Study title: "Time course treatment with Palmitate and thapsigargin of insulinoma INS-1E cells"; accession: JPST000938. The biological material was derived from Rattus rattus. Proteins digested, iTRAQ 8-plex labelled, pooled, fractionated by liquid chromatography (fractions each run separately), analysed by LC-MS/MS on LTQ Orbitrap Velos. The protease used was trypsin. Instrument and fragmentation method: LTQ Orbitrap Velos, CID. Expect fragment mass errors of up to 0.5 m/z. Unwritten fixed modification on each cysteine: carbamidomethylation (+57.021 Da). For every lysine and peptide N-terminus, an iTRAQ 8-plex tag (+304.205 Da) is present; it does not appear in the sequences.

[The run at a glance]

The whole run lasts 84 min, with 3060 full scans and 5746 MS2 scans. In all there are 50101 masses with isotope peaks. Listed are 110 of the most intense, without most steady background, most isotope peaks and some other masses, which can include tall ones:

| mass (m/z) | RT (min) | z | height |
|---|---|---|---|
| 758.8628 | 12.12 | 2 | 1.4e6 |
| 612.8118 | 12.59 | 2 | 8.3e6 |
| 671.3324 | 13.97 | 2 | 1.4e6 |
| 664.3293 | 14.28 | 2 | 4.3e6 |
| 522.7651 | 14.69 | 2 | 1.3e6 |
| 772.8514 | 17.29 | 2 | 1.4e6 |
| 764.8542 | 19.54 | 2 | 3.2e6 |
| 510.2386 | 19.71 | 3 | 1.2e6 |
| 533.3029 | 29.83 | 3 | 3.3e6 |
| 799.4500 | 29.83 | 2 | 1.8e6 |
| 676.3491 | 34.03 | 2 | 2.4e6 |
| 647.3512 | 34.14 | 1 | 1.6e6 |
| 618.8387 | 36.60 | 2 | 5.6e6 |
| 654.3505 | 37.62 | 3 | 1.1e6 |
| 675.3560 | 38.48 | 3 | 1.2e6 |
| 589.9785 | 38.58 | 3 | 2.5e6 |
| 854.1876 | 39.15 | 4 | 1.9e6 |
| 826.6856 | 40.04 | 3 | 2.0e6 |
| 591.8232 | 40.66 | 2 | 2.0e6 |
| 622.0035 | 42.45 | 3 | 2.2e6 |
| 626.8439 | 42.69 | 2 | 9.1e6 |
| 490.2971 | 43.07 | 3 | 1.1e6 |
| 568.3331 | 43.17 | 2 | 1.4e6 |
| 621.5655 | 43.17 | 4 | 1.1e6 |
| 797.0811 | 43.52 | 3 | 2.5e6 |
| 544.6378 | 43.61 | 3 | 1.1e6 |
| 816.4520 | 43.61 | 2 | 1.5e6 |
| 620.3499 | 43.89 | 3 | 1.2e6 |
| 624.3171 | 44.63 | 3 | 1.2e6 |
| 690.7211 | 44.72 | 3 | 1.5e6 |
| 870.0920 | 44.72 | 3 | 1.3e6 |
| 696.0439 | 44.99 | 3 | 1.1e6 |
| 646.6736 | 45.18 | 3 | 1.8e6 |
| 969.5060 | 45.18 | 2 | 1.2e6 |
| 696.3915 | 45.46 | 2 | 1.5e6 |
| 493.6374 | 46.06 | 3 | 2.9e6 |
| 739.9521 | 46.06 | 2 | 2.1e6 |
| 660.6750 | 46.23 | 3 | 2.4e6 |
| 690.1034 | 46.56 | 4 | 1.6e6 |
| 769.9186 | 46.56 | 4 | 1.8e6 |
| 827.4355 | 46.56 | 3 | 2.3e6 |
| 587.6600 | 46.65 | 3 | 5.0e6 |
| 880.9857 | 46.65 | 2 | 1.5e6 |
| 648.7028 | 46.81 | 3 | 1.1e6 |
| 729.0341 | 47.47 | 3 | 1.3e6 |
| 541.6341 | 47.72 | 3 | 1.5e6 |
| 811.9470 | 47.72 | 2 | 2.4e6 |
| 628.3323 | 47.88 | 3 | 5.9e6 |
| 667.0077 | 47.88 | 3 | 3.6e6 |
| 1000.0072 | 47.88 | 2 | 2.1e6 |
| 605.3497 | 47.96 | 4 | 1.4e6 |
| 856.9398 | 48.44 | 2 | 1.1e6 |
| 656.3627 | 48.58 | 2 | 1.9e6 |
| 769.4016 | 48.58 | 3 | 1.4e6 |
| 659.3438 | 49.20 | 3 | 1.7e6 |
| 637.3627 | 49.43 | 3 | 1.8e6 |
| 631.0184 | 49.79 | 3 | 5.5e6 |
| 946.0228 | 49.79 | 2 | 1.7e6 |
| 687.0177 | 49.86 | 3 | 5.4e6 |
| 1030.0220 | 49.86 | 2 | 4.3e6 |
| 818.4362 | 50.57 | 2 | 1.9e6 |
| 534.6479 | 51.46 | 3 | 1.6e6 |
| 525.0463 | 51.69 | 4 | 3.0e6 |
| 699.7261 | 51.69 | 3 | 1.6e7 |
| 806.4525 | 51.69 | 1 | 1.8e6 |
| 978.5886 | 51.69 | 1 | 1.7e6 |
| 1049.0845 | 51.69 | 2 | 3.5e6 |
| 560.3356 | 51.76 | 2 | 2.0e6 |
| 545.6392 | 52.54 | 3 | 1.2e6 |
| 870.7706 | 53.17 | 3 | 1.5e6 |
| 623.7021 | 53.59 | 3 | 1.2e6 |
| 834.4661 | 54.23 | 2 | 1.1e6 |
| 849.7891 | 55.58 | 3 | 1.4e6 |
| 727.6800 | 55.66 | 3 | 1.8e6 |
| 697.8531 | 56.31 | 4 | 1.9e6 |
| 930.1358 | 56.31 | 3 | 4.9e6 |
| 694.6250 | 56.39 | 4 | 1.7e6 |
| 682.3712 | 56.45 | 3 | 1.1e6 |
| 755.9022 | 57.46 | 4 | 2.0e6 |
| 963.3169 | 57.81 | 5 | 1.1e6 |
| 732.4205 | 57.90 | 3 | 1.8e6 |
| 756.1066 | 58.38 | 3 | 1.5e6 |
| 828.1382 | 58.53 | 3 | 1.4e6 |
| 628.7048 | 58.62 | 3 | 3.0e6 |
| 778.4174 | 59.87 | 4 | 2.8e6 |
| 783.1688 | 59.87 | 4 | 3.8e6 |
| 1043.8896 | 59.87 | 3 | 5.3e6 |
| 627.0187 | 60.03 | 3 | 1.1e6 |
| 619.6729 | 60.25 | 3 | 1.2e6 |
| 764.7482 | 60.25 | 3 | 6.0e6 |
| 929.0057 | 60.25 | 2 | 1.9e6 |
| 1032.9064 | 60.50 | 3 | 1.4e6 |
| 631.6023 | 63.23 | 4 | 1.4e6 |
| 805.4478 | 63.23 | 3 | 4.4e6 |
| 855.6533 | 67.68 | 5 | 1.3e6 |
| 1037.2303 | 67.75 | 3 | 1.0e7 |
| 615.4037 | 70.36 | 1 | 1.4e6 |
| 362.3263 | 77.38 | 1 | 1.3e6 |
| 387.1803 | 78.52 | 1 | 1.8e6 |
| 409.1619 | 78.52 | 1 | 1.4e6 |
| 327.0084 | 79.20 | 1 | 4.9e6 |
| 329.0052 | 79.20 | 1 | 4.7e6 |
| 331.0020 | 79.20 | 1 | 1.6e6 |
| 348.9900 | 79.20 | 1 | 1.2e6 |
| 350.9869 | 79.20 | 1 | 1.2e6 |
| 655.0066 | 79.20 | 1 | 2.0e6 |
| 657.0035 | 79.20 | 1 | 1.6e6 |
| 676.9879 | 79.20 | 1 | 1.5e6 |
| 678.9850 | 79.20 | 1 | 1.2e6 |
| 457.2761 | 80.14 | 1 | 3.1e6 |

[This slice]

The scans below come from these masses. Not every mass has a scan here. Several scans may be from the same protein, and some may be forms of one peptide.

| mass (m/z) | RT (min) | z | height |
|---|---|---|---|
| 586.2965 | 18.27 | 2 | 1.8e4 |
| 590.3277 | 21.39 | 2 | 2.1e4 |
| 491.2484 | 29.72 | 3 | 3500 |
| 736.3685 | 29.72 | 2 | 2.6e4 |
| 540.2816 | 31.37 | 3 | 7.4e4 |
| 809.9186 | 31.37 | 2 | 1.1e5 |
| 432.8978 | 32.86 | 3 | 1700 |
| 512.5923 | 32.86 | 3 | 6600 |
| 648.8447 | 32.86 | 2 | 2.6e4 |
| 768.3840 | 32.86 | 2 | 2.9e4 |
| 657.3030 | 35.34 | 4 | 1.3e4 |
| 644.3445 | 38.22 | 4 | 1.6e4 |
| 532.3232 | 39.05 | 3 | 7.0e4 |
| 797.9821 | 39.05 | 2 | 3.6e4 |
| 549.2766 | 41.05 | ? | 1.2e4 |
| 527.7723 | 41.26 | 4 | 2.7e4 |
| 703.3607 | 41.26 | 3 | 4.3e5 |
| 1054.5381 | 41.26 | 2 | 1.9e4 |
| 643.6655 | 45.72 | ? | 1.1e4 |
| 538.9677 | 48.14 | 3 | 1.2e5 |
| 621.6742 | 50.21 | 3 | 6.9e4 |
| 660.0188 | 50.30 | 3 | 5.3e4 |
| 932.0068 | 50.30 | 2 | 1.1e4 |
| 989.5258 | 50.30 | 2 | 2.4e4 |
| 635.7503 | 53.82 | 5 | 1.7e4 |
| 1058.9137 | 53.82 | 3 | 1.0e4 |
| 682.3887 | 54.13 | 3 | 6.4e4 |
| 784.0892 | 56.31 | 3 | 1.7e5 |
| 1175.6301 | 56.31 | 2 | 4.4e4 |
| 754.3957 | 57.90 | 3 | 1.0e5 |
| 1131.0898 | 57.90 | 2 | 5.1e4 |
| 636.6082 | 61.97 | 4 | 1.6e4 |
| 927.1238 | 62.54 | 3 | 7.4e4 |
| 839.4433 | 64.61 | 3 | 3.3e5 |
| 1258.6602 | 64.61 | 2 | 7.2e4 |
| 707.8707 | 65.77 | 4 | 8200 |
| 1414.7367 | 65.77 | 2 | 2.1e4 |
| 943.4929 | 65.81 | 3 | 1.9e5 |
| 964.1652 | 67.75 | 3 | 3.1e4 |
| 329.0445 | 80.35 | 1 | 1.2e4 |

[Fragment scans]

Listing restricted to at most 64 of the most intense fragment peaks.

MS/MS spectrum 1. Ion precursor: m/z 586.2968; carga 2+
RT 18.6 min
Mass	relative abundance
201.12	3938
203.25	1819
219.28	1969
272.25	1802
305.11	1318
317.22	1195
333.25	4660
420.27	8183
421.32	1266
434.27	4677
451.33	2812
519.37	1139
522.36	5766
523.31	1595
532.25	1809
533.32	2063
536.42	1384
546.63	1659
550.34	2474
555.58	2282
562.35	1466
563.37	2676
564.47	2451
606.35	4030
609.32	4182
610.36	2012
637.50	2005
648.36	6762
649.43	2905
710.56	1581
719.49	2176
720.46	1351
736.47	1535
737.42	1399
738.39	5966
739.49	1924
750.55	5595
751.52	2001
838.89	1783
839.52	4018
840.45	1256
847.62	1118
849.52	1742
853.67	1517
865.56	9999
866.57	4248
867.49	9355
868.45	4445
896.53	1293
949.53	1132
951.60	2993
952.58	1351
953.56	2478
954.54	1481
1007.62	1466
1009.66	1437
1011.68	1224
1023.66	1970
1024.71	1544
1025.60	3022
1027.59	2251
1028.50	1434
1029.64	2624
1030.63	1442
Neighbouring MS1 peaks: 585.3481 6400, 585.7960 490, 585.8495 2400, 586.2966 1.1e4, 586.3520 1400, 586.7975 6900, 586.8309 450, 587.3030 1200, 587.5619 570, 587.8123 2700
Peak identities: 333.25 (y3), 434.27 (b1), 563.37 (b2), 609.32 (y5), 610.36 (y5 isotope), 710.56 (b3), 738.39 (y6), 739.49 (y6 isotope), 839.52 (b4), 840.45 (b4 isotope), 896.53 (b5)
Rank 1: EEFEGTR
Confidence: very likely

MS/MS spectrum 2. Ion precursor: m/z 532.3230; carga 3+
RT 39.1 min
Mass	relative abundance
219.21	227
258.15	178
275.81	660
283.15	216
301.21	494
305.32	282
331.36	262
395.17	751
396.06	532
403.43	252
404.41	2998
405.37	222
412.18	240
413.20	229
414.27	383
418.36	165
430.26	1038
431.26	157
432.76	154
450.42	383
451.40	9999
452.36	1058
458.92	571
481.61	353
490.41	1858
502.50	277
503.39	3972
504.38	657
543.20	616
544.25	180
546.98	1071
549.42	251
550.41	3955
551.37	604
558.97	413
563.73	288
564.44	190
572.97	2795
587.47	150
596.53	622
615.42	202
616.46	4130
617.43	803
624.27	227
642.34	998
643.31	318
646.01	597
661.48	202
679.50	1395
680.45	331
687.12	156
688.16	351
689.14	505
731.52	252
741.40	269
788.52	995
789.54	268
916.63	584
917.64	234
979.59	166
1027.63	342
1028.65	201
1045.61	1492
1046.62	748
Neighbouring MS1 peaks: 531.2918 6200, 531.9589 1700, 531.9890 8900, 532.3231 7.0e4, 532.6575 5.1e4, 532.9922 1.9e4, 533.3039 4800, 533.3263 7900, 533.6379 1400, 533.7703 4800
Peak identities: 404.41 (b1 or y4++), 451.40 (y1), 452.36 (y1 isotope), 458.92 (b6++), 490.41 (y6++), 503.39 (b2), 504.38 (b2 isotope), 546.98 (y7++), 564.44 (y2), 572.97 (b8++), 596.53 (y8++), 616.46 (b3), 617.43 (b3 isotope), 661.48 (y3-H2O), 679.50 (y3), 680.45 (y3 isotope), 788.52 (b5), 916.63 (b6), 917.64 (b6 isotope), 979.59 (y6)
Rank 1: VVLGDQDLK
Confidence: near certain

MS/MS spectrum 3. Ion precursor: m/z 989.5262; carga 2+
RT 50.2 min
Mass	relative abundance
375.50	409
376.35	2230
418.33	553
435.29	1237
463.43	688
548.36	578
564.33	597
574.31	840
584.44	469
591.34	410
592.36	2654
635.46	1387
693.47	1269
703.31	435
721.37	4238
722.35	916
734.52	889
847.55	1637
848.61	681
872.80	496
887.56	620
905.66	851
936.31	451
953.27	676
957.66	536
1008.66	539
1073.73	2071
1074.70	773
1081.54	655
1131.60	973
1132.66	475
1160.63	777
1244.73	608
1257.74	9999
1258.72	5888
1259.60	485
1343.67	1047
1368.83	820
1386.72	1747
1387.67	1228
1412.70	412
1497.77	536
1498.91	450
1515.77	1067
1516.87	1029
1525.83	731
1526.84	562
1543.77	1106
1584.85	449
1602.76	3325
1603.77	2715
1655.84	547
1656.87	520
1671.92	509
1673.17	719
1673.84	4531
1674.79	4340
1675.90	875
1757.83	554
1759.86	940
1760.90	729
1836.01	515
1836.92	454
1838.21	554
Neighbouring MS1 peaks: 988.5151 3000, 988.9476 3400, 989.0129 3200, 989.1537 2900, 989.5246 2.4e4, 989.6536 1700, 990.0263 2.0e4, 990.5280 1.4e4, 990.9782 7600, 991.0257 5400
Peak identities: 376.35 (b1), 418.33 (y3-NH3), 435.29 (y3 or a2), 463.43 (b2), 548.36 (y4), 564.33 (a3), 574.31 (b3-H2O), 592.36 (b3), 635.46 (y5), 693.47 (a4), 703.31 (b4-H2O), 721.37 (b4), 722.35 (b4 isotope), 734.52 (y6), 847.55 (y7), 848.61 (y7 isotope), 887.56 (b6-H2O), 905.66 (b6), 1073.73 (y9), 1074.70 (y9 isotope), 1131.60 (b8), 1132.66 (b8 isotope), 1160.63 (y10), 1244.73 (b9), 1257.74 (y11), 1258.72 (y11 isotope), 1343.67 (b10), 1368.83 (y12-H2O), 1386.72 (y12), 1387.67 (y12 isotope), 1412.70 (b11-H2O), 1497.77 (y13-H2O), 1498.91 (y13-H2O isotope), 1515.77 (y13), 1516.87 (y13 isotope), 1525.83 (b12-H2O), 1543.77 (b12), 1584.85 (y14-H2O), 1602.76 (y14), 1603.77 (y14 isotope)
Rank 1: ASEEPSPELVSLPYR
Confidence: near certain

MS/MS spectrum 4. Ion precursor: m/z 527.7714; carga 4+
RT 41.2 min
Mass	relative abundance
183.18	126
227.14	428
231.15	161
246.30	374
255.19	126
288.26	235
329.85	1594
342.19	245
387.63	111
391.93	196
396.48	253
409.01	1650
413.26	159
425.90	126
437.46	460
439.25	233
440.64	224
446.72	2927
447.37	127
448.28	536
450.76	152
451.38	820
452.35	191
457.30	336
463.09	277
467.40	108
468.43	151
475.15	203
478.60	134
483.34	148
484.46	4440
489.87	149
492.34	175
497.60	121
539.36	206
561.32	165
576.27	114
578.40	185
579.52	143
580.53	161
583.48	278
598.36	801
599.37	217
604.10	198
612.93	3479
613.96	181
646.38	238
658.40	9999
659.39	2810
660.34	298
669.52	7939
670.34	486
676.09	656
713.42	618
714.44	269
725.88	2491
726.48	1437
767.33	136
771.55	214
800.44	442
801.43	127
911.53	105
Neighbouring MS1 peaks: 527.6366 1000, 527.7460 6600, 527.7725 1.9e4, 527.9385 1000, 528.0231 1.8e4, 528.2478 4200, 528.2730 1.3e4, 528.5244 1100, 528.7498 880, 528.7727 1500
Peak identities: 246.30 (y2), 329.85 (y6++), 446.72 (b5++), 448.28 (y4), 539.36 (b7++), 612.93 (b8++), 658.40 (y6), 659.39 (y6 isotope), 669.52 (b9++), 725.88 (b10++), 771.55 (y7)
Rank 1: RDDNSGQM(+15.99)LLPLSDAR
Confidence: near certain

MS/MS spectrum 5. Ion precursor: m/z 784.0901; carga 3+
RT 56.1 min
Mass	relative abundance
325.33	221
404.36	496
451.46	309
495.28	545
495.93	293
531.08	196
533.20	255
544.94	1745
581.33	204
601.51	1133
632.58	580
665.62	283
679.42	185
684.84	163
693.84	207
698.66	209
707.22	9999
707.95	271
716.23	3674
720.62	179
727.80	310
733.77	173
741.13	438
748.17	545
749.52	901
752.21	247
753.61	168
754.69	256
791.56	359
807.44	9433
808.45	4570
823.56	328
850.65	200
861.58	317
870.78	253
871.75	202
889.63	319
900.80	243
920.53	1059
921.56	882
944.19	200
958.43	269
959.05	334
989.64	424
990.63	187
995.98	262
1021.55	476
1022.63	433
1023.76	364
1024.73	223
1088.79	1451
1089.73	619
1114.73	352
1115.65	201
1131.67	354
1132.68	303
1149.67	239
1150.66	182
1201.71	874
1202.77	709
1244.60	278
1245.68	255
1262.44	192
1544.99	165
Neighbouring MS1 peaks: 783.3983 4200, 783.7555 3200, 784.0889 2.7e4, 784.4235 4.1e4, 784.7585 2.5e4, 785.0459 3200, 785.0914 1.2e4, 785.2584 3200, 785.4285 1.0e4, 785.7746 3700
Peak identities: 404.36 (b1), 544.94 (b7++), 581.33 (y4), 601.51 (b8++), 632.58 (b3), 665.62 (b9++), 707.22 (b10-H2O++), 716.23 (b10++), 807.44 (y6), 808.45 (y6 isotope), 861.58 (b5), 920.53 (y7), 989.64 (b6), 990.63 (b6 isotope), 1021.55 (y8), 1088.79 (b7 or b16++), 1149.67 (y9), 1150.66 (y9 isotope), 1201.71 (b8), 1202.77 (b8 isotope)
Rank 1: VEVTQQVLQTLPEENYR
Confidence: near certain

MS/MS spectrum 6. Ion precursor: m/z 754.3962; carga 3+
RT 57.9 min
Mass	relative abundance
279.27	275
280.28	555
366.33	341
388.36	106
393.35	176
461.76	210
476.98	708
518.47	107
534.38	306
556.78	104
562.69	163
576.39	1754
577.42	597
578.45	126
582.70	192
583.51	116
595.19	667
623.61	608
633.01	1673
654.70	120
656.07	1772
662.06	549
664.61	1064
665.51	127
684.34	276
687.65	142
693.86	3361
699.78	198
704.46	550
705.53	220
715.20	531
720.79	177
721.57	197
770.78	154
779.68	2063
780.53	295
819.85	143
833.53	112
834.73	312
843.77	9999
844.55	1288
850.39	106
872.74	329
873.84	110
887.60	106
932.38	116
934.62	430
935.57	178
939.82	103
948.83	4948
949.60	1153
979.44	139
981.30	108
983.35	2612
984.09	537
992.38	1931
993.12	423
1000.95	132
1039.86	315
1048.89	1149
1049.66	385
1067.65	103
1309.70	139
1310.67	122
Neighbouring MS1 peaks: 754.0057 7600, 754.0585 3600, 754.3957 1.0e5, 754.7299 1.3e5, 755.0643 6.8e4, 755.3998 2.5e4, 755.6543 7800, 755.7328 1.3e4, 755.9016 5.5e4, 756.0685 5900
Peak identities: 279.27 (y2), 366.33 (y3), 476.98 (b6++), 534.38 (b7++), 576.39 (y5 or b3), 664.61 (b9++), 704.46 (y6), 705.53 (y6 isotope), 715.20 (b10++), 779.68 (b11++), 843.77 (y14++ or b12++), 948.83 (b14++), 983.35 (b15-H2O++ or b15-NH3++), 992.38 (b15++), 1048.89 (b16++)
Rank 1: AVTGYRDPYTEQPISLF
Confidence: near certain

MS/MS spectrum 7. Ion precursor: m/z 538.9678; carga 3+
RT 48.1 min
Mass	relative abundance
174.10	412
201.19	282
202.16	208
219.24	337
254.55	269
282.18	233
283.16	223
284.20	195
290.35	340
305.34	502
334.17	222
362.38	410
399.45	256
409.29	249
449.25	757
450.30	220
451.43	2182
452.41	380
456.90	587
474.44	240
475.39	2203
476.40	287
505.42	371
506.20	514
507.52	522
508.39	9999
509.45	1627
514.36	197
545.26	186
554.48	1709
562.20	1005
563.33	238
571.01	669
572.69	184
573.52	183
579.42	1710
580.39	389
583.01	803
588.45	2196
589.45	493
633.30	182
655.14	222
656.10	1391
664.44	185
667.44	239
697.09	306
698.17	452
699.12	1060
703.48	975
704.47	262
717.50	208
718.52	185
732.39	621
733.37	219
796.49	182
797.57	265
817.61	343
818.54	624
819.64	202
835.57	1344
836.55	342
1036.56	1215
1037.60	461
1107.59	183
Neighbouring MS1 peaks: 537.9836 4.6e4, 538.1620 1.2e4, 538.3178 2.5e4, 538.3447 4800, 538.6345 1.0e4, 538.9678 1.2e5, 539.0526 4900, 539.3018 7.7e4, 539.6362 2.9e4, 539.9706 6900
Peak identities: 290.35 (y3++), 362.38 (b1), 399.45 (y4++), 451.43 (y1), 452.41 (y1 isotope), 456.90 (y5++), 475.39 (b2), 476.40 (b2 isotope), 508.39 (y2), 509.45 (y2 isotope), 554.48 (b7++), 571.01 (y7++), 579.42 (y3), 580.39 (y3 isotope), 583.01 (b8++), 588.45 (b3), 589.45 (b3 isotope), 703.48 (b4), 704.47 (b4 isotope), 797.57 (y4), 818.54 (b5), 819.64 (b5 isotope), 1036.56 (b6), 1037.60 (b6 isotope), 1107.59 (b7)
Rank 1: GLLDDW(+31.99)AGK
Confidence: very likely

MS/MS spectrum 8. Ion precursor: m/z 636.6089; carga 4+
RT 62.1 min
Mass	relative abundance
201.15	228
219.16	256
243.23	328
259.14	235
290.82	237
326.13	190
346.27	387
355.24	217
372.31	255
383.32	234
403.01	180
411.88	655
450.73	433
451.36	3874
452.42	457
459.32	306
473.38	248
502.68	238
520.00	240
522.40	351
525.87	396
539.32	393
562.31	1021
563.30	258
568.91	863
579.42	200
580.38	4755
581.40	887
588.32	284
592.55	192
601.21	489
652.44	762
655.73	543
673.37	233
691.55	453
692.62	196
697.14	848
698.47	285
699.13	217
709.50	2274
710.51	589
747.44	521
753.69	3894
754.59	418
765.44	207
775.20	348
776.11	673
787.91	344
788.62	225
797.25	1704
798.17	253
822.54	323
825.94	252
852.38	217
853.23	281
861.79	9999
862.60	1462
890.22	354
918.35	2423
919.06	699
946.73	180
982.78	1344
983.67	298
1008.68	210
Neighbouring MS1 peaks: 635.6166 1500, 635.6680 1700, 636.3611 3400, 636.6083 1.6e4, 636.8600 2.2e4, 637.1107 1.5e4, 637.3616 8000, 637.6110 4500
Peak identities: 451.36 (y1), 452.42 (y1 isotope), 539.32 (b2), 562.31 (y2-H2O), 563.30 (y2-H2O isotope), 568.91 (y12-H2O+++), 580.38 (y2), 581.40 (y2 isotope), 652.44 (b3), 697.14 (b10++), 709.50 (y3), 710.51 (y3 isotope), 753.69 (b11++), 765.44 (b4), 797.25 (b12++), 825.94 (y11++), 861.79 (y12++ or b13++), 890.22 (y13++), 918.35 (b14++), 982.78 (b15++), 1008.68 (b7)
Rank 1: YAIIGADLRDLSELEEK
Confidence: near certain

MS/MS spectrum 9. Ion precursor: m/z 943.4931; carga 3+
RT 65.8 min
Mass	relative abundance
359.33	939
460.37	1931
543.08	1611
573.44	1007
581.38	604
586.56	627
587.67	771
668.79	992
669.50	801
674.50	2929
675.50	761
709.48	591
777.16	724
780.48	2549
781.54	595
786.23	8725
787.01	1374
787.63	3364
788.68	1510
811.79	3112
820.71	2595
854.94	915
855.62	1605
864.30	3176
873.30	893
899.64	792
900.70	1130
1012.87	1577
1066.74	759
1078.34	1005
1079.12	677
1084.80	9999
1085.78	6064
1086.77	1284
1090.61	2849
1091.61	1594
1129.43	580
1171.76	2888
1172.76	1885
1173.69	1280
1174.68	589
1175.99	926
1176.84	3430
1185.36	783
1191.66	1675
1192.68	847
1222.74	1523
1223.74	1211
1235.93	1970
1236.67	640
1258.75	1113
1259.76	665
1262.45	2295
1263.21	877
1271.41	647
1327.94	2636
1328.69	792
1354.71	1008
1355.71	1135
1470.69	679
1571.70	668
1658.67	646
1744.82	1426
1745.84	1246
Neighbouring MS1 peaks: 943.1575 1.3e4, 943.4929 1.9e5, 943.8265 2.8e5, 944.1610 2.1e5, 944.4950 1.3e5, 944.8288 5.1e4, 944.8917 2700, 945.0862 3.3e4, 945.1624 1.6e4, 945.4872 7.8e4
Peak identities: 359.33 (y3), 460.37 (y4), 543.08 (y10++), 573.44 (y5), 581.38 (b2), 586.56 (y11++), 674.50 (y6), 675.50 (y6 isotope), 709.48 (b3), 780.48 (b4), 781.54 (b4 isotope), 786.23 (b10++), 787.63 (y7), 788.68 (y7 isotope), 820.71 (b11-H2O++), 864.30 (b12-H2O++), 873.30 (b12++), 899.64 (a5), 900.70 (y8), 1066.74 (y10-H2O), 1078.34 (b16++), 1084.80 (y10), 1085.78 (y10 isotope), 1090.61 (b6), 1091.61 (b6 isotope), 1171.76 (y11), 1172.76 (y11 isotope), 1185.36 (b18++), 1191.66 (b7), 1192.68 (b7 isotope), 1235.93 (b19++), 1258.75 (y12), 1259.76 (y12 isotope), 1262.45 (b20-H2O++), 1271.41 (b20++), 1327.94 (b21++), 1354.71 (b8), 1744.82 (b12), 1745.84 (b12 isotope)
Rank 1: FEQAFYTYDTSSPSILTLTAIR
Confidence: near certain

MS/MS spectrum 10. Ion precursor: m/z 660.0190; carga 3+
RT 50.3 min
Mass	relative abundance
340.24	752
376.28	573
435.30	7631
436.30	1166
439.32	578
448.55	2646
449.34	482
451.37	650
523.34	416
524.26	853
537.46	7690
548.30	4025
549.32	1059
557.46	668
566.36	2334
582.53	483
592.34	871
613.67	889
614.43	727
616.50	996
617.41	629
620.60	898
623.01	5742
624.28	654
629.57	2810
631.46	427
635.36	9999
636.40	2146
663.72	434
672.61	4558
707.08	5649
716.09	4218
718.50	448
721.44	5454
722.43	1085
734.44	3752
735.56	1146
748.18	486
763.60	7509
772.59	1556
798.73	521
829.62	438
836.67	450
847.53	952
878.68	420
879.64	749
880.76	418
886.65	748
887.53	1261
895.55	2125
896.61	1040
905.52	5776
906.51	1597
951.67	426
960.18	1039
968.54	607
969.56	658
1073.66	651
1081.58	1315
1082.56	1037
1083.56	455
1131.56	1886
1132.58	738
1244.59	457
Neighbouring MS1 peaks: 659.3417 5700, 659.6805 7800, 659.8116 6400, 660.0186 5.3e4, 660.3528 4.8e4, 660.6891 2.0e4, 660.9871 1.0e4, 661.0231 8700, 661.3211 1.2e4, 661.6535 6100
Same neutral mass as scan 3, at another charge and at about the same time. Recurring here: scan 3's b6, b8, b9, y4, y5, y6, y7 and y9.
Peak identities: 376.28 (b1), 435.30 (y3), 436.30 (y3 isotope), 537.46 (y9++), 548.30 (y4), 549.32 (y4 isotope), 557.46 (b8-H2O++), 566.36 (b8++), 592.34 (b3), 620.60 (y11-H2O++), 623.01 (b9++), 629.57 (y11++), 635.36 (y5), 636.40 (y5 isotope), 672.61 (b10++), 707.08 (b11-H2O++), 716.09 (b11++), 721.44 (b4), 722.43 (b4 isotope), 734.44 (y6), 735.56 (y6 isotope), 763.60 (b12-H2O++), 772.59 (b12++), 847.53 (y7), 887.53 (b6-H2O), 905.52 (b6), 906.51 (b6 isotope), 1073.66 (y9), 1131.56 (b8), 1132.58 (b8 isotope), 1244.59 (b9)
Rank 1: ASEEPSPELVSLPYR
Confidence: near certain

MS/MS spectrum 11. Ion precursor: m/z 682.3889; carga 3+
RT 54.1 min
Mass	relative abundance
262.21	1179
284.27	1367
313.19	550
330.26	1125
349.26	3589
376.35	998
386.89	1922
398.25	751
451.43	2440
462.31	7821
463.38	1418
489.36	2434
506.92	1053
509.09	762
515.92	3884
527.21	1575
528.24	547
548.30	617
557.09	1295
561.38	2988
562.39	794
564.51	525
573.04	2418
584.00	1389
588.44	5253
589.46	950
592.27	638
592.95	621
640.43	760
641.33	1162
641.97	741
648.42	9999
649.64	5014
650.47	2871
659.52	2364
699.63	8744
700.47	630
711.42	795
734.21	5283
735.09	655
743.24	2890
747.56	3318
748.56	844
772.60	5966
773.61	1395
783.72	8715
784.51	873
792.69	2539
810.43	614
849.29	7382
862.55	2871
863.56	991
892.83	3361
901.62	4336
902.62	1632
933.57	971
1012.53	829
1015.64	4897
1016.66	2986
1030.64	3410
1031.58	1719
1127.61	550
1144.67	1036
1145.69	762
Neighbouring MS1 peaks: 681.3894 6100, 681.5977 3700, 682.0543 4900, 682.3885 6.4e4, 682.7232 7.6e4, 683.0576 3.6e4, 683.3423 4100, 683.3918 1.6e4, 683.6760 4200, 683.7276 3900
Peak identities: 262.21 (y2), 330.26 (b4++), 349.26 (y3), 376.35 (b1), 462.31 (y4), 463.38 (y4 isotope), 489.36 (b2), 506.92 (y10-H2O++), 515.92 (y10++), 557.09 (b8++), 561.38 (y5), 562.39 (y5 isotope), 573.04 (y11++), 588.44 (b3), 589.46 (b3 isotope), 592.27 (b9++), 648.42 (y6), 659.52 (b4), 699.63 (b11++), 734.21 (b12-H2O++), 743.24 (b12++), 747.56 (y7), 748.56 (y7 isotope), 772.60 (b5), 773.61 (b5 isotope), 783.72 (b13-H2O++), 792.69 (b13++), 849.29 (b14++), 862.55 (y8), 863.56 (y8 isotope), 892.83 (b15++), 901.62 (b6), 902.62 (b6 isotope), 933.57 (y9), 1015.64 (b7), 1016.66 (b7 isotope), 1030.64 (y10), 1031.58 (y10 isotope), 1127.61 (y11-NH3), 1144.67 (y11), 1145.69 (y11 isotope)
Rank 1: AIVAIENPADVSVISSR
Confidence: near certain

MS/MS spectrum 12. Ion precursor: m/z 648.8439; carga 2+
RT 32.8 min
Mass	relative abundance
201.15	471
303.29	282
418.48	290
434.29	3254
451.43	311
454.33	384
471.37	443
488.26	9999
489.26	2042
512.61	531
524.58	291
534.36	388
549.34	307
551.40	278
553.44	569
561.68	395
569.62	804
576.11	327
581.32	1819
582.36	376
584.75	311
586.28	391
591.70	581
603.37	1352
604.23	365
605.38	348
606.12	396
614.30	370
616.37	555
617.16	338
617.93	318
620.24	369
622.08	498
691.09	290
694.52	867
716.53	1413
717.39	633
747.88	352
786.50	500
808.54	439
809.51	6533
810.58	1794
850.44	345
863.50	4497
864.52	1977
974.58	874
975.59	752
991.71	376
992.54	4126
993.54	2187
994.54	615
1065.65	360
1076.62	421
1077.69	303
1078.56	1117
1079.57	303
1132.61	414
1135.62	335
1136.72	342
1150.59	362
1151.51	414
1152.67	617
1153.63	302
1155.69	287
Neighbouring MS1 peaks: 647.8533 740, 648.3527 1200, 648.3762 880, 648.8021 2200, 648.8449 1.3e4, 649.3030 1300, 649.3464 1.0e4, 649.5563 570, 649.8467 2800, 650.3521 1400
Peak identities: 303.29 (y3), 434.29 (b1), 471.37 (y5-NH3), 488.26 (y5), 489.26 (y5 isotope), 553.44 (a2), 581.32 (b2), 582.36 (b2 isotope), 586.28 (y6-NH3), 603.37 (y6), 604.23 (y6 isotope), 694.52 (b3), 716.53 (y7), 717.39 (y7 isotope), 809.51 (b4), 810.58 (b4 isotope), 863.50 (y8), 864.52 (y8 isotope), 994.54 (b6), 1065.65 (b7)
Rank 1: EFIDGQAGR
Confidence: near certain

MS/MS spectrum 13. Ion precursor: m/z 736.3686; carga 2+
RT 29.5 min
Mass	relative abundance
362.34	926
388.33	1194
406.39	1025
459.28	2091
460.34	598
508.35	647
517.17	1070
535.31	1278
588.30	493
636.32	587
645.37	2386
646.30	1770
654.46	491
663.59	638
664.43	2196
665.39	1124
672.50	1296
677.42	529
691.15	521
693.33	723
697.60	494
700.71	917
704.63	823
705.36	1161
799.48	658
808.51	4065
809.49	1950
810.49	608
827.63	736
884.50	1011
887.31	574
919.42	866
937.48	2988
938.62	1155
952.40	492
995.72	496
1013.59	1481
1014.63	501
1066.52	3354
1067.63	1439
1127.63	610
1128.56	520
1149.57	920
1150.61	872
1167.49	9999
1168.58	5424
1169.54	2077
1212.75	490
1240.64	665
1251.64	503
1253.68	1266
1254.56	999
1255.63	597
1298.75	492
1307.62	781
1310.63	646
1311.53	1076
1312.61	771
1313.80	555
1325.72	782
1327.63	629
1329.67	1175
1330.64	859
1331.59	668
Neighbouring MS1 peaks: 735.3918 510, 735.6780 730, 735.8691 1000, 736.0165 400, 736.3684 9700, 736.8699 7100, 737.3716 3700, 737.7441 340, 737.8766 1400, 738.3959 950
Peak identities: 406.39 (b1), 459.28 (y4), 460.34 (y4 isotope), 535.31 (b2), 588.30 (y5), 636.32 (a3), 645.37 (y6), 664.43 (b3), 665.39 (b3 isotope), 799.48 (a4), 808.51 (y7), 884.50 (b5), 919.42 (y8-H2O), 937.48 (y8), 938.62 (y8 isotope), 1013.59 (b6), 1014.63 (b6 isotope), 1066.52 (y9), 1067.63 (y9 isotope), 1127.63 (b7), 1128.56 (b7 isotope), 1212.75 (a8), 1240.64 (b8)
Rank 1: TEEYGENLGR
Confidence: near certain

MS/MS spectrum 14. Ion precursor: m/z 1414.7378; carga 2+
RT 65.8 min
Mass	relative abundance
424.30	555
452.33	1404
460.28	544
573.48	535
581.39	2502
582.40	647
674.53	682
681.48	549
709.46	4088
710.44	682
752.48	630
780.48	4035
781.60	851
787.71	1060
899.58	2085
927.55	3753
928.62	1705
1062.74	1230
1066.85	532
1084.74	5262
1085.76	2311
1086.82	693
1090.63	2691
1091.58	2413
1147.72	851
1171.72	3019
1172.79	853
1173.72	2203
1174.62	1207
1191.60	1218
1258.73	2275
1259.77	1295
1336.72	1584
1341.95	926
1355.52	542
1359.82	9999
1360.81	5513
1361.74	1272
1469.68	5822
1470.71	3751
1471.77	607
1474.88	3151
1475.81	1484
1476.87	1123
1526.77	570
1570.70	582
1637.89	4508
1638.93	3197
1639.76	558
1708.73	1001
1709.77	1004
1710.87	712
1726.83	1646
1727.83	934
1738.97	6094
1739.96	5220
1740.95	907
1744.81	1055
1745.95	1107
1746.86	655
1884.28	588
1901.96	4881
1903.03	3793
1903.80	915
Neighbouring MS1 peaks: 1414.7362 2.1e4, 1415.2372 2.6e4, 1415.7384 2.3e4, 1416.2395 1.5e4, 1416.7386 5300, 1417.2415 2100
Same neutral mass as scan 9, in a different charge state and at about the same time. Recurring here: scan 9's b12, y4, y5, y6, y7, y10, y11 and y12.
Peak identities: 424.30 (a1), 452.33 (b1), 460.28 (y4), 573.48 (y5), 581.39 (b2), 582.40 (b2 isotope), 674.53 (y6), 681.48 (a3), 709.46 (b3), 710.44 (b3 isotope), 752.48 (a4), 780.48 (b4), 781.60 (b4 isotope), 787.71 (y7), 899.58 (a5), 927.55 (b5), 928.62 (b5 isotope), 1062.74 (a6), 1066.85 (y10-H2O), 1084.74 (y10), 1085.76 (y10 isotope), 1090.63 (b6), 1171.72 (y11), 1172.79 (y11 isotope), 1173.72 (b7-H2O), 1191.60 (b7), 1258.73 (y12), 1259.77 (y12 isotope), 1336.72 (b8-H2O), 1359.82 (y13), 1360.81 (y13 isotope), 1469.68 (b9), 1470.71 (b9 isotope), 1474.88 (y14), 1475.81 (y14 isotope), 1570.70 (b10), 1637.89 (y15), 1638.93 (y15 isotope), 1726.83 (b12-H2O), 1738.97 (y16), 1739.96 (y16 isotope), 1744.81 (b12), 1745.95 (b12 isotope), 1901.96 (y17), 1903.03 (y17 isotope)
Rank 1: FEQAFYTYDTSSPSILTLTAIR
Confidence: near certain

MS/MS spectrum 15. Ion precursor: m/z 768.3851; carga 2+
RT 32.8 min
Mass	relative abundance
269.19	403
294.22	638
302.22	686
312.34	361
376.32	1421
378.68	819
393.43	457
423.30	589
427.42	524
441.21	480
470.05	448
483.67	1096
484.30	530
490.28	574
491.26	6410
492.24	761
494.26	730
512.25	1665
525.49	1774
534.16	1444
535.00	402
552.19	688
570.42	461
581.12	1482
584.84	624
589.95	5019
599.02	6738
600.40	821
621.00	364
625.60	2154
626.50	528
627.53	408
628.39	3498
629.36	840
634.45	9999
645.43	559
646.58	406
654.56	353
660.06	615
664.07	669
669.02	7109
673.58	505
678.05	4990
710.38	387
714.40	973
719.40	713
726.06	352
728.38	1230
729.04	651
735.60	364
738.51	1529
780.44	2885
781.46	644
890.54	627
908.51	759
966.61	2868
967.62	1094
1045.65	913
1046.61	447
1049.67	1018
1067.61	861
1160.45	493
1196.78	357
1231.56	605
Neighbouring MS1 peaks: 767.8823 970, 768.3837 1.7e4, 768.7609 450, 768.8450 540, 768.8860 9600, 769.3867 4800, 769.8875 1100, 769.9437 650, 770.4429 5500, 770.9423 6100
Peak identities: 269.19 (y2), 376.32 (b1), 491.26 (b2), 492.24 (b2 isotope), 552.19 (y5-H2O), 570.42 (y5), 581.12 (y10++), 599.02 (b8++), 600.40 (a3), 628.39 (b3), 629.36 (b3 isotope), 634.45 (b9++), 669.02 (b10-H2O++), 678.05 (b10++), 728.38 (a4), 738.51 (b4-H2O), 780.44 (y7), 781.46 (y7 isotope), 890.54 (y8-H2O), 908.51 (y8), 966.61 (b6), 967.62 (b6 isotope), 1045.65 (y9), 1046.61 (y9 isotope), 1049.67 (b7-H2O), 1067.61 (b7), 1196.78 (b8)
Rank 1: ADHQPLTEASY
Confidence: near certain

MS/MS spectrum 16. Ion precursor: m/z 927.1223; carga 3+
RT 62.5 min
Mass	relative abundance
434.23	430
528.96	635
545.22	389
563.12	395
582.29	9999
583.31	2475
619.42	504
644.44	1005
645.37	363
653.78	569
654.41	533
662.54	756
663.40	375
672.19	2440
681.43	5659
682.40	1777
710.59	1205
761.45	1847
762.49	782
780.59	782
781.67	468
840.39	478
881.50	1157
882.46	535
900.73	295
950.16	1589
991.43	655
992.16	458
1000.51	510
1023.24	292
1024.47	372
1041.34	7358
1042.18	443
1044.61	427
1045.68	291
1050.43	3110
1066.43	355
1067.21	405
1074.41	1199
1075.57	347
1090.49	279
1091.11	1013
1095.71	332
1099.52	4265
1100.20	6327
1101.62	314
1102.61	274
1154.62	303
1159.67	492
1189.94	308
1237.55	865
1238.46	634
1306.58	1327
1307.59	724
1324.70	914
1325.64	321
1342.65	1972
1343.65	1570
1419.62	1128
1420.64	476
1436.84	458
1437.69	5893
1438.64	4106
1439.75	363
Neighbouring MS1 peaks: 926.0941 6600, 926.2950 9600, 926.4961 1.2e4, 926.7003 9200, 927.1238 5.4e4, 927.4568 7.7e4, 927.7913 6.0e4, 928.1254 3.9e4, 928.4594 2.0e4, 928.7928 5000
Peak identities: 434.23 (b1), 582.29 (y4), 583.31 (y4 isotope), 672.19 (y12++), 681.43 (y5), 682.40 (y5 isotope), 780.59 (y6), 781.67 (y6 isotope), 840.39 (b5), 881.50 (y7), 882.46 (y7 isotope), 950.16 (b15++), 991.43 (b16-H2O++), 1000.51 (b16++), 1041.34 (b17-H2O++), 1044.61 (y8), 1045.68 (y8 isotope), 1050.43 (b17++), 1074.41 (b7), 1075.57 (b7 isotope), 1090.49 (b18-H2O++), 1099.52 (b18++), 1101.62 (y9), 1102.61 (y9 isotope), 1237.55 (b8), 1238.46 (b8 isotope), 1306.58 (b9-H2O), 1307.59 (b9-H2O isotope), 1324.70 (b9 or y12-H2O), 1342.65 (y12), 1343.65 (y12 isotope), 1419.62 (b10-H2O), 1420.64 (b10-H2O isotope), 1437.69 (b10), 1438.64 (b10 isotope)
Rank 1: EDGSFSFYSLPSGGYTVVPFYR
Confidence: near certain

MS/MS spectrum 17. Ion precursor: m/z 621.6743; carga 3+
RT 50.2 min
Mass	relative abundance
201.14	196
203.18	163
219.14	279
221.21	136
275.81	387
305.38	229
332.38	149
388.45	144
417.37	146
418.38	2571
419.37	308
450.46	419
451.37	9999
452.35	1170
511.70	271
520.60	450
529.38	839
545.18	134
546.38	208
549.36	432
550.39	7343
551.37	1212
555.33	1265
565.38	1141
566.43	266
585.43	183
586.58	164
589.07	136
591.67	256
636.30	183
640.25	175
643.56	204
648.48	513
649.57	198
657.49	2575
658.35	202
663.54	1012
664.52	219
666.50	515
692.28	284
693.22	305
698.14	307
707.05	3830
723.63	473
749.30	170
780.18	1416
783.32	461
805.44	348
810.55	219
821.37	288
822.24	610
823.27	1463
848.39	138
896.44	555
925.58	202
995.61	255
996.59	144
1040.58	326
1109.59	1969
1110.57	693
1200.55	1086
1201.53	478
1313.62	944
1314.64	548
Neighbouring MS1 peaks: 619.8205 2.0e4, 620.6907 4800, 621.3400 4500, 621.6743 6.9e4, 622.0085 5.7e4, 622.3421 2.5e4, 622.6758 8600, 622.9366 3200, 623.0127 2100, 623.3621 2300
Peak identities: 275.81 (y2++), 418.38 (b1), 419.37 (b1 isotope), 451.37 (y1), 452.35 (y1 isotope), 550.39 (y2), 551.37 (y2 isotope), 565.38 (b2), 566.43 (b2 isotope), 657.49 (b9++), 663.54 (y3), 664.52 (y3 isotope), 666.50 (b3), 707.05 (b10++), 805.44 (y4-H2O), 810.55 (b5), 925.58 (b6), 1040.58 (b7), 1200.55 (b8), 1201.53 (b8 isotope), 1313.62 (b9), 1314.64 (b9 isotope)
Rank 1: IFTGSDDCLVK
Confidence: near certain

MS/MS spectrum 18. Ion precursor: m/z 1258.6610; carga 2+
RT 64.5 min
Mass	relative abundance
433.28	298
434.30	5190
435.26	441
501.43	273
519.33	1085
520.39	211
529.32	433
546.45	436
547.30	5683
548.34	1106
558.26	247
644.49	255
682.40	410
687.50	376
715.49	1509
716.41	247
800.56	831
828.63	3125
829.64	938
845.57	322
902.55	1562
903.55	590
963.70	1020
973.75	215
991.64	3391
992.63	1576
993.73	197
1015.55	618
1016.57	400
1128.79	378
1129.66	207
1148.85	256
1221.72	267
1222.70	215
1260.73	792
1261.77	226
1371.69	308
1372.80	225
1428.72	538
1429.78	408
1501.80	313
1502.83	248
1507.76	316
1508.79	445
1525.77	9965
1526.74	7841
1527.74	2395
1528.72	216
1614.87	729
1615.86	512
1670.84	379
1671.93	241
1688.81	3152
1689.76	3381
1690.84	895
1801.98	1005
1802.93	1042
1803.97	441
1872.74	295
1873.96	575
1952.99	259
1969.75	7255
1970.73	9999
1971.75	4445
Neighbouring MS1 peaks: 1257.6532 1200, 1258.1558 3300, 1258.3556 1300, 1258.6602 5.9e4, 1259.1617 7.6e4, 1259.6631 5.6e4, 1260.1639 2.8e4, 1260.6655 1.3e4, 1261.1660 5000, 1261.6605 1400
Peak identities: 434.30 (b1), 519.33 (a2), 529.32 (b2-H2O), 547.30 (b2), 548.34 (b2 isotope), 644.49 (b3), 682.40 (y5), 687.50 (a4), 715.49 (b4), 716.41 (b4 isotope), 800.56 (a5), 828.63 (b5), 829.64 (b5 isotope), 845.57 (y6), 902.55 (y7), 903.55 (y7 isotope), 963.70 (a6), 973.75 (b6-H2O), 991.64 (b6), 992.63 (b6 isotope), 1015.55 (y8), 1016.57 (y8 isotope), 1260.73 (b9), 1261.77 (b9 isotope), 1428.72 (y12), 1429.78 (y12 isotope), 1501.80 (b11), 1502.83 (b11 isotope), 1507.76 (y13-H2O), 1508.79 (y13-NH3), 1525.77 (y13), 1526.74 (y13 isotope), 1614.87 (b12), 1615.86 (b12 isotope), 1670.84 (y14-H2O), 1688.81 (y14), 1689.76 (y14 isotope), 1801.98 (y15), 1802.93 (y15 isotope), 1952.99 (y17-NH3)
Rank 1: EIPALYPGDQLLGYCSLFR
Confidence: near certain

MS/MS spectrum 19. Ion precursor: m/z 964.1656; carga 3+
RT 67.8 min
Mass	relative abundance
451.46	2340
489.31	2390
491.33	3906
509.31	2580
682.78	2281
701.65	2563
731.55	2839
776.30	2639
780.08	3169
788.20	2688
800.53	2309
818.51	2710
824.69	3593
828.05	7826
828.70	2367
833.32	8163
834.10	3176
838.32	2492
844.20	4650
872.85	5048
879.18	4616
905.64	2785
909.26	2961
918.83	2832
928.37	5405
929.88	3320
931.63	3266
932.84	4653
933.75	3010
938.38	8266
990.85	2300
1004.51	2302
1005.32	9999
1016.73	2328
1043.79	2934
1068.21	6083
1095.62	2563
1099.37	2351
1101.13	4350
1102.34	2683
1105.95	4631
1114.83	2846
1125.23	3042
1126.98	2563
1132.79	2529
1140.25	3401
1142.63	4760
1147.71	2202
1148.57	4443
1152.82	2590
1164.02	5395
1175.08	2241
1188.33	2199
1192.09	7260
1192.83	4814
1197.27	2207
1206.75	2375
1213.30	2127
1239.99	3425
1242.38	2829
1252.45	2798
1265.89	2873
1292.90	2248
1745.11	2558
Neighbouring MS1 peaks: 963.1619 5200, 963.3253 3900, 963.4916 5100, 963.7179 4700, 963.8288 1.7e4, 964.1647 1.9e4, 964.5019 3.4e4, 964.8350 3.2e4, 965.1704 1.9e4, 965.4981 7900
Peak identities: no ion series assigned
Rank 1: unknown

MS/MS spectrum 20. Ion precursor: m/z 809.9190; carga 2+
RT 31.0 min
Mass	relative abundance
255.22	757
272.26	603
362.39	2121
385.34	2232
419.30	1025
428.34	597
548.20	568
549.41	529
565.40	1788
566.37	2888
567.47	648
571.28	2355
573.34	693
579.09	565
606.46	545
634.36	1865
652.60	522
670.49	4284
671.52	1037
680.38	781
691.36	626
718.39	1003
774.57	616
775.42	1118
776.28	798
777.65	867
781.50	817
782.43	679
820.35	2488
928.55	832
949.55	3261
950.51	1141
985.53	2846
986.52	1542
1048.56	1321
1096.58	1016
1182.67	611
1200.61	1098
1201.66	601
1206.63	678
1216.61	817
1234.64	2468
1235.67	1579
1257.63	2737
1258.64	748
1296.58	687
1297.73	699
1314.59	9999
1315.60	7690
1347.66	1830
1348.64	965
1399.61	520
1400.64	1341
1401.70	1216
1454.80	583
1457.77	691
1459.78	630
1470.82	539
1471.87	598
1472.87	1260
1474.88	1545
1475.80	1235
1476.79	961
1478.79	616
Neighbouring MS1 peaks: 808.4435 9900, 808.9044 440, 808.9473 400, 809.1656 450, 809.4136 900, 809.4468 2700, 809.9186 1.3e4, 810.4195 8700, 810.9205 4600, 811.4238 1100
Peak identities: 255.22 (y2-NH3), 272.26 (y2), 362.39 (b1), 385.34 (y3), 419.30 (b2), 571.28 (y5), 606.46 (a4), 634.36 (b4), 670.49 (y6), 671.52 (y6 isotope), 691.36 (b5), 781.50 (y7-H2O), 820.35 (b6), 928.55 (y8), 949.55 (b7), 950.51 (b7 isotope), 985.53 (y9), 986.52 (y9 isotope), 1048.56 (b8), 1096.58 (y10-NH3), 1182.67 (y11-H2O), 1200.61 (y11), 1201.66 (y11 isotope), 1206.63 (a10), 1216.61 (b10-H2O), 1234.64 (b10), 1235.67 (b10 isotope), 1257.63 (y12), 1258.64 (y12 isotope), 1347.66 (b11), 1348.64 (b11 isotope)
Rank 1: GGSQGEEVGELPR
Confidence: near certain

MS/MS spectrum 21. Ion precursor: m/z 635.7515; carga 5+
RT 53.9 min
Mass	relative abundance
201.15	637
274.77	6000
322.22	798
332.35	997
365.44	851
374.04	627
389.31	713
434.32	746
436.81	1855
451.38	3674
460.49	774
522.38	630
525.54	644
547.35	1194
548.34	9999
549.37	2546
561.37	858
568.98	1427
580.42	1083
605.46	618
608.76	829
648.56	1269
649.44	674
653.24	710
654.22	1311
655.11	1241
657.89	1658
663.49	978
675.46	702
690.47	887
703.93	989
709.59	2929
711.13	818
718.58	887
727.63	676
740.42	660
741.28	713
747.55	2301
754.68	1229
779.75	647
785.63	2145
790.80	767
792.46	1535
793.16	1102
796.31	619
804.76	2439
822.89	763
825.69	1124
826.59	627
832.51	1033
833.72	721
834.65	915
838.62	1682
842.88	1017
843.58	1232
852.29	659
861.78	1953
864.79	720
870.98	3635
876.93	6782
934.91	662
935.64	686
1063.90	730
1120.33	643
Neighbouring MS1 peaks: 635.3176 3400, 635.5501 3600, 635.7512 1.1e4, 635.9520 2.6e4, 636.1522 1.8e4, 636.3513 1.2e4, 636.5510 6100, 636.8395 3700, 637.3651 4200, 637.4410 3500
Peak identities: 274.77 (y2++), 332.35 (y3++), 451.38 (y1), 525.54 (y7++), 547.35 (b2), 548.34 (y2), 549.37 (y2 isotope), 648.56 (b3), 649.44 (b3 isotope), 663.49 (y3), 718.58 (y10-H2O++), 727.63 (y10++), 747.55 (b4), 754.68 (b8++), 825.69 (y12-H2O++), 834.65 (y12++), 861.78 (b10++), 870.98 (y18-H2O+++), 876.93 (y18+++), 1063.90 (b13++), 1120.33 (b14++)
Rank 1: ELTVQKAETLM(+15.99)QELDGTDPK
Confidence: near certain

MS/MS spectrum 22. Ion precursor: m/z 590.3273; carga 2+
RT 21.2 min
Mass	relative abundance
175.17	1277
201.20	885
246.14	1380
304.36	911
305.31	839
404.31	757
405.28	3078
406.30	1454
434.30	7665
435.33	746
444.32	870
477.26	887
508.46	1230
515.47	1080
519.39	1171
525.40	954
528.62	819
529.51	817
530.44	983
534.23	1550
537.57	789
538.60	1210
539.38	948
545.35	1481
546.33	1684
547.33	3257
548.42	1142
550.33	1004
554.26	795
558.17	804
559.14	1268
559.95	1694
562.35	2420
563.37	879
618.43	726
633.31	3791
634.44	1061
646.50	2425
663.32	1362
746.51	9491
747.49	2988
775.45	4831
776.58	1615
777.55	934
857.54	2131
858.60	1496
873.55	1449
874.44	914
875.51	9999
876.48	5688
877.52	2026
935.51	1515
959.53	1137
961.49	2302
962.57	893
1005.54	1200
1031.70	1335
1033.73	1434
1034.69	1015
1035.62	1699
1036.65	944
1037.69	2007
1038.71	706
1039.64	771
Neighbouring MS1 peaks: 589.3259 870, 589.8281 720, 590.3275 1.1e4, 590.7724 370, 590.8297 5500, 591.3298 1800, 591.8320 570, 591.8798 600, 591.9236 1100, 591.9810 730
Peak identities: 175.17 (y1), 405.28 (y3), 434.30 (b1), 435.33 (b1 isotope), 519.39 (a2), 534.23 (y4), 547.33 (b2), 548.42 (b2 isotope), 618.43 (a3), 633.31 (y5), 634.44 (y5 isotope), 646.50 (b3), 746.51 (y6), 747.49 (y6 isotope), 775.45 (b4), 776.58 (b4 isotope), 1005.54 (b6)
Rank 1: EIVETER
Confidence: toss-up
Could also be: ELVETER (toss-up)
The I/L forms fit the peaks equally well.

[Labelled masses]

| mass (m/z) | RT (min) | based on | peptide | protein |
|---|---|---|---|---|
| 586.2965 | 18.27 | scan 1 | EEFEGTR | Syne2 |
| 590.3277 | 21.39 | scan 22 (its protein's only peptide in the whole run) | EIVETER (I or L uncertain) | Arhgef25 (or a close relative) (rests on one peptide) |
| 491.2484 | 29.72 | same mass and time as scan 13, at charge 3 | TEEYGENLGR | Syne2 |
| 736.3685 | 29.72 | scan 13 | TEEYGENLGR | Syne2 |
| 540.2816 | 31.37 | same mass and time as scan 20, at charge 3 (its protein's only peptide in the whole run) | GGSQGEEVGELPR | Cnp (rests on one peptide) |
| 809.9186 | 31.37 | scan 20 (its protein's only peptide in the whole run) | GGSQGEEVGELPR | Cnp (rests on one peptide) |
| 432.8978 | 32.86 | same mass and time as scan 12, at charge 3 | EFIDGQAGR | Syne2 |
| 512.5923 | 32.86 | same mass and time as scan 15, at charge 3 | ADHQPLTEASY | Rpsa |
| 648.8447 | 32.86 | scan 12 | EFIDGQAGR | Syne2 |
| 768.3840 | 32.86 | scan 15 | ADHQPLTEASY | Rpsa |
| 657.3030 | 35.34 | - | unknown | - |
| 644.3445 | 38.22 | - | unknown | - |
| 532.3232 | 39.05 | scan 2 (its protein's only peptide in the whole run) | VVLGDQDLK | Habp2 (rests on one peptide) |
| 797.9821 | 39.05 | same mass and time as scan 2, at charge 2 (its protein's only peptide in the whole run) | VVLGDQDLK | Habp2 (rests on one peptide) |
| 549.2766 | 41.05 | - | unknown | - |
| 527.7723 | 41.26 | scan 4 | RDDNSGQM(+15.99)LLPLSDAR | Plec |
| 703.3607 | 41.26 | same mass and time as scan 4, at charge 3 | RDDNSGQM(+15.99)LLPLSDAR | Plec |
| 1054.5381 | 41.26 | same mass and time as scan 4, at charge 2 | RDDNSGQM(+15.99)LLPLSDAR | Plec |
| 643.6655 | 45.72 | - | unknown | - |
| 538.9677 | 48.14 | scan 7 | GLLDDW(+31.99)AGK | Macf1 |
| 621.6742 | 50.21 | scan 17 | IFTGSDDCLVK | Phip |
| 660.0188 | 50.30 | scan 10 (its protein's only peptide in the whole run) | ASEEPSPELVSLPYR | Chaf1b (rests on one peptide) |
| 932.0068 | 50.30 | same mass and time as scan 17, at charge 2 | IFTGSDDCLVK | Phip |
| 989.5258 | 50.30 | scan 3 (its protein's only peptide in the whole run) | ASEEPSPELVSLPYR | Chaf1b (rests on one peptide) |
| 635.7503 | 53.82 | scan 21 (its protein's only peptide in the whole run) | ELTVQKAETLM(+15.99)QELDGTDPK | Chlsn (rests on one peptide) |
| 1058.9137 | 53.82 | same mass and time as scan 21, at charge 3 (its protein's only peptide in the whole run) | ELTVQKAETLM(+15.99)QELDGTDPK | Chlsn (rests on one peptide) |
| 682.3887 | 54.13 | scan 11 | AIVAIENPADVSVISSR | Rpsa |
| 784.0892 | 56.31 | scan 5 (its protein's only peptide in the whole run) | VEVTQQVLQTLPEENYR | Arhgap1 (rests on one peptide) |
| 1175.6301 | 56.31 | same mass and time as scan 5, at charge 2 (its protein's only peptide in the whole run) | VEVTQQVLQTLPEENYR | Arhgap1 (rests on one peptide) |
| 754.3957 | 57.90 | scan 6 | AVTGYRDPYTEQPISLF | Plec |
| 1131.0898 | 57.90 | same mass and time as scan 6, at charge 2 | AVTGYRDPYTEQPISLF | Plec |
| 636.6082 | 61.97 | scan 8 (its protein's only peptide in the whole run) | YAIIGADLRDLSELEEK | Lcmt1 (rests on one peptide) |
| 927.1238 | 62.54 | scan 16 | EDGSFSFYSLPSGGYTVVPFYR | Nomo1 |
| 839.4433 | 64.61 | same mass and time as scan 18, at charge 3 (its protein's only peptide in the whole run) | EIPALYPGDQLLGYCSLFR | Vwa5b2 (rests on one peptide) |
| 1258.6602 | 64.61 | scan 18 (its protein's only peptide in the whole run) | EIPALYPGDQLLGYCSLFR | Vwa5b2 (rests on one peptide) |
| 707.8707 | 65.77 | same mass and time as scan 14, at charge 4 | FEQAFYTYDTSSPSILTLTAIR | Nomo1 |
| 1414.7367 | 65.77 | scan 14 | FEQAFYTYDTSSPSILTLTAIR | Nomo1 |
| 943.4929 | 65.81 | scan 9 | FEQAFYTYDTSSPSILTLTAIR | Nomo1 |
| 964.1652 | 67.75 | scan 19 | unknown | - |
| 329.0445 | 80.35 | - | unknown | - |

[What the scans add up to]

- Scans 1, 12 and 13: 3 peptides of Nesprin-2 (Syne2, A0A8I5ZNW6, Rattus norvegicus). These scans cover residues 1639-1648, 5776-5784 and 6246-6252 of its 6900 residues.
- Scans 4 and 6: 2 peptides of Plectin (Plec, P30427, Rattus norvegicus). These scans cover residues 3907-3923 and 4006-4021 of its 4687 residues.
- Scans 9, 14 and 16: 2 peptides of Nodal modulator 1 (Nomo1, D3ZSA9, Rattus norvegicus). These scans cover residues 267-288 and 636-657 of its 1230 residues.
- Scans 11 and 15: 2 peptides of Small ribosomal subunit protein uS2 (Rpsa, P38983, Rattus norvegicus). These scans cover residues 64-80 and 129-139 of its 295 residues.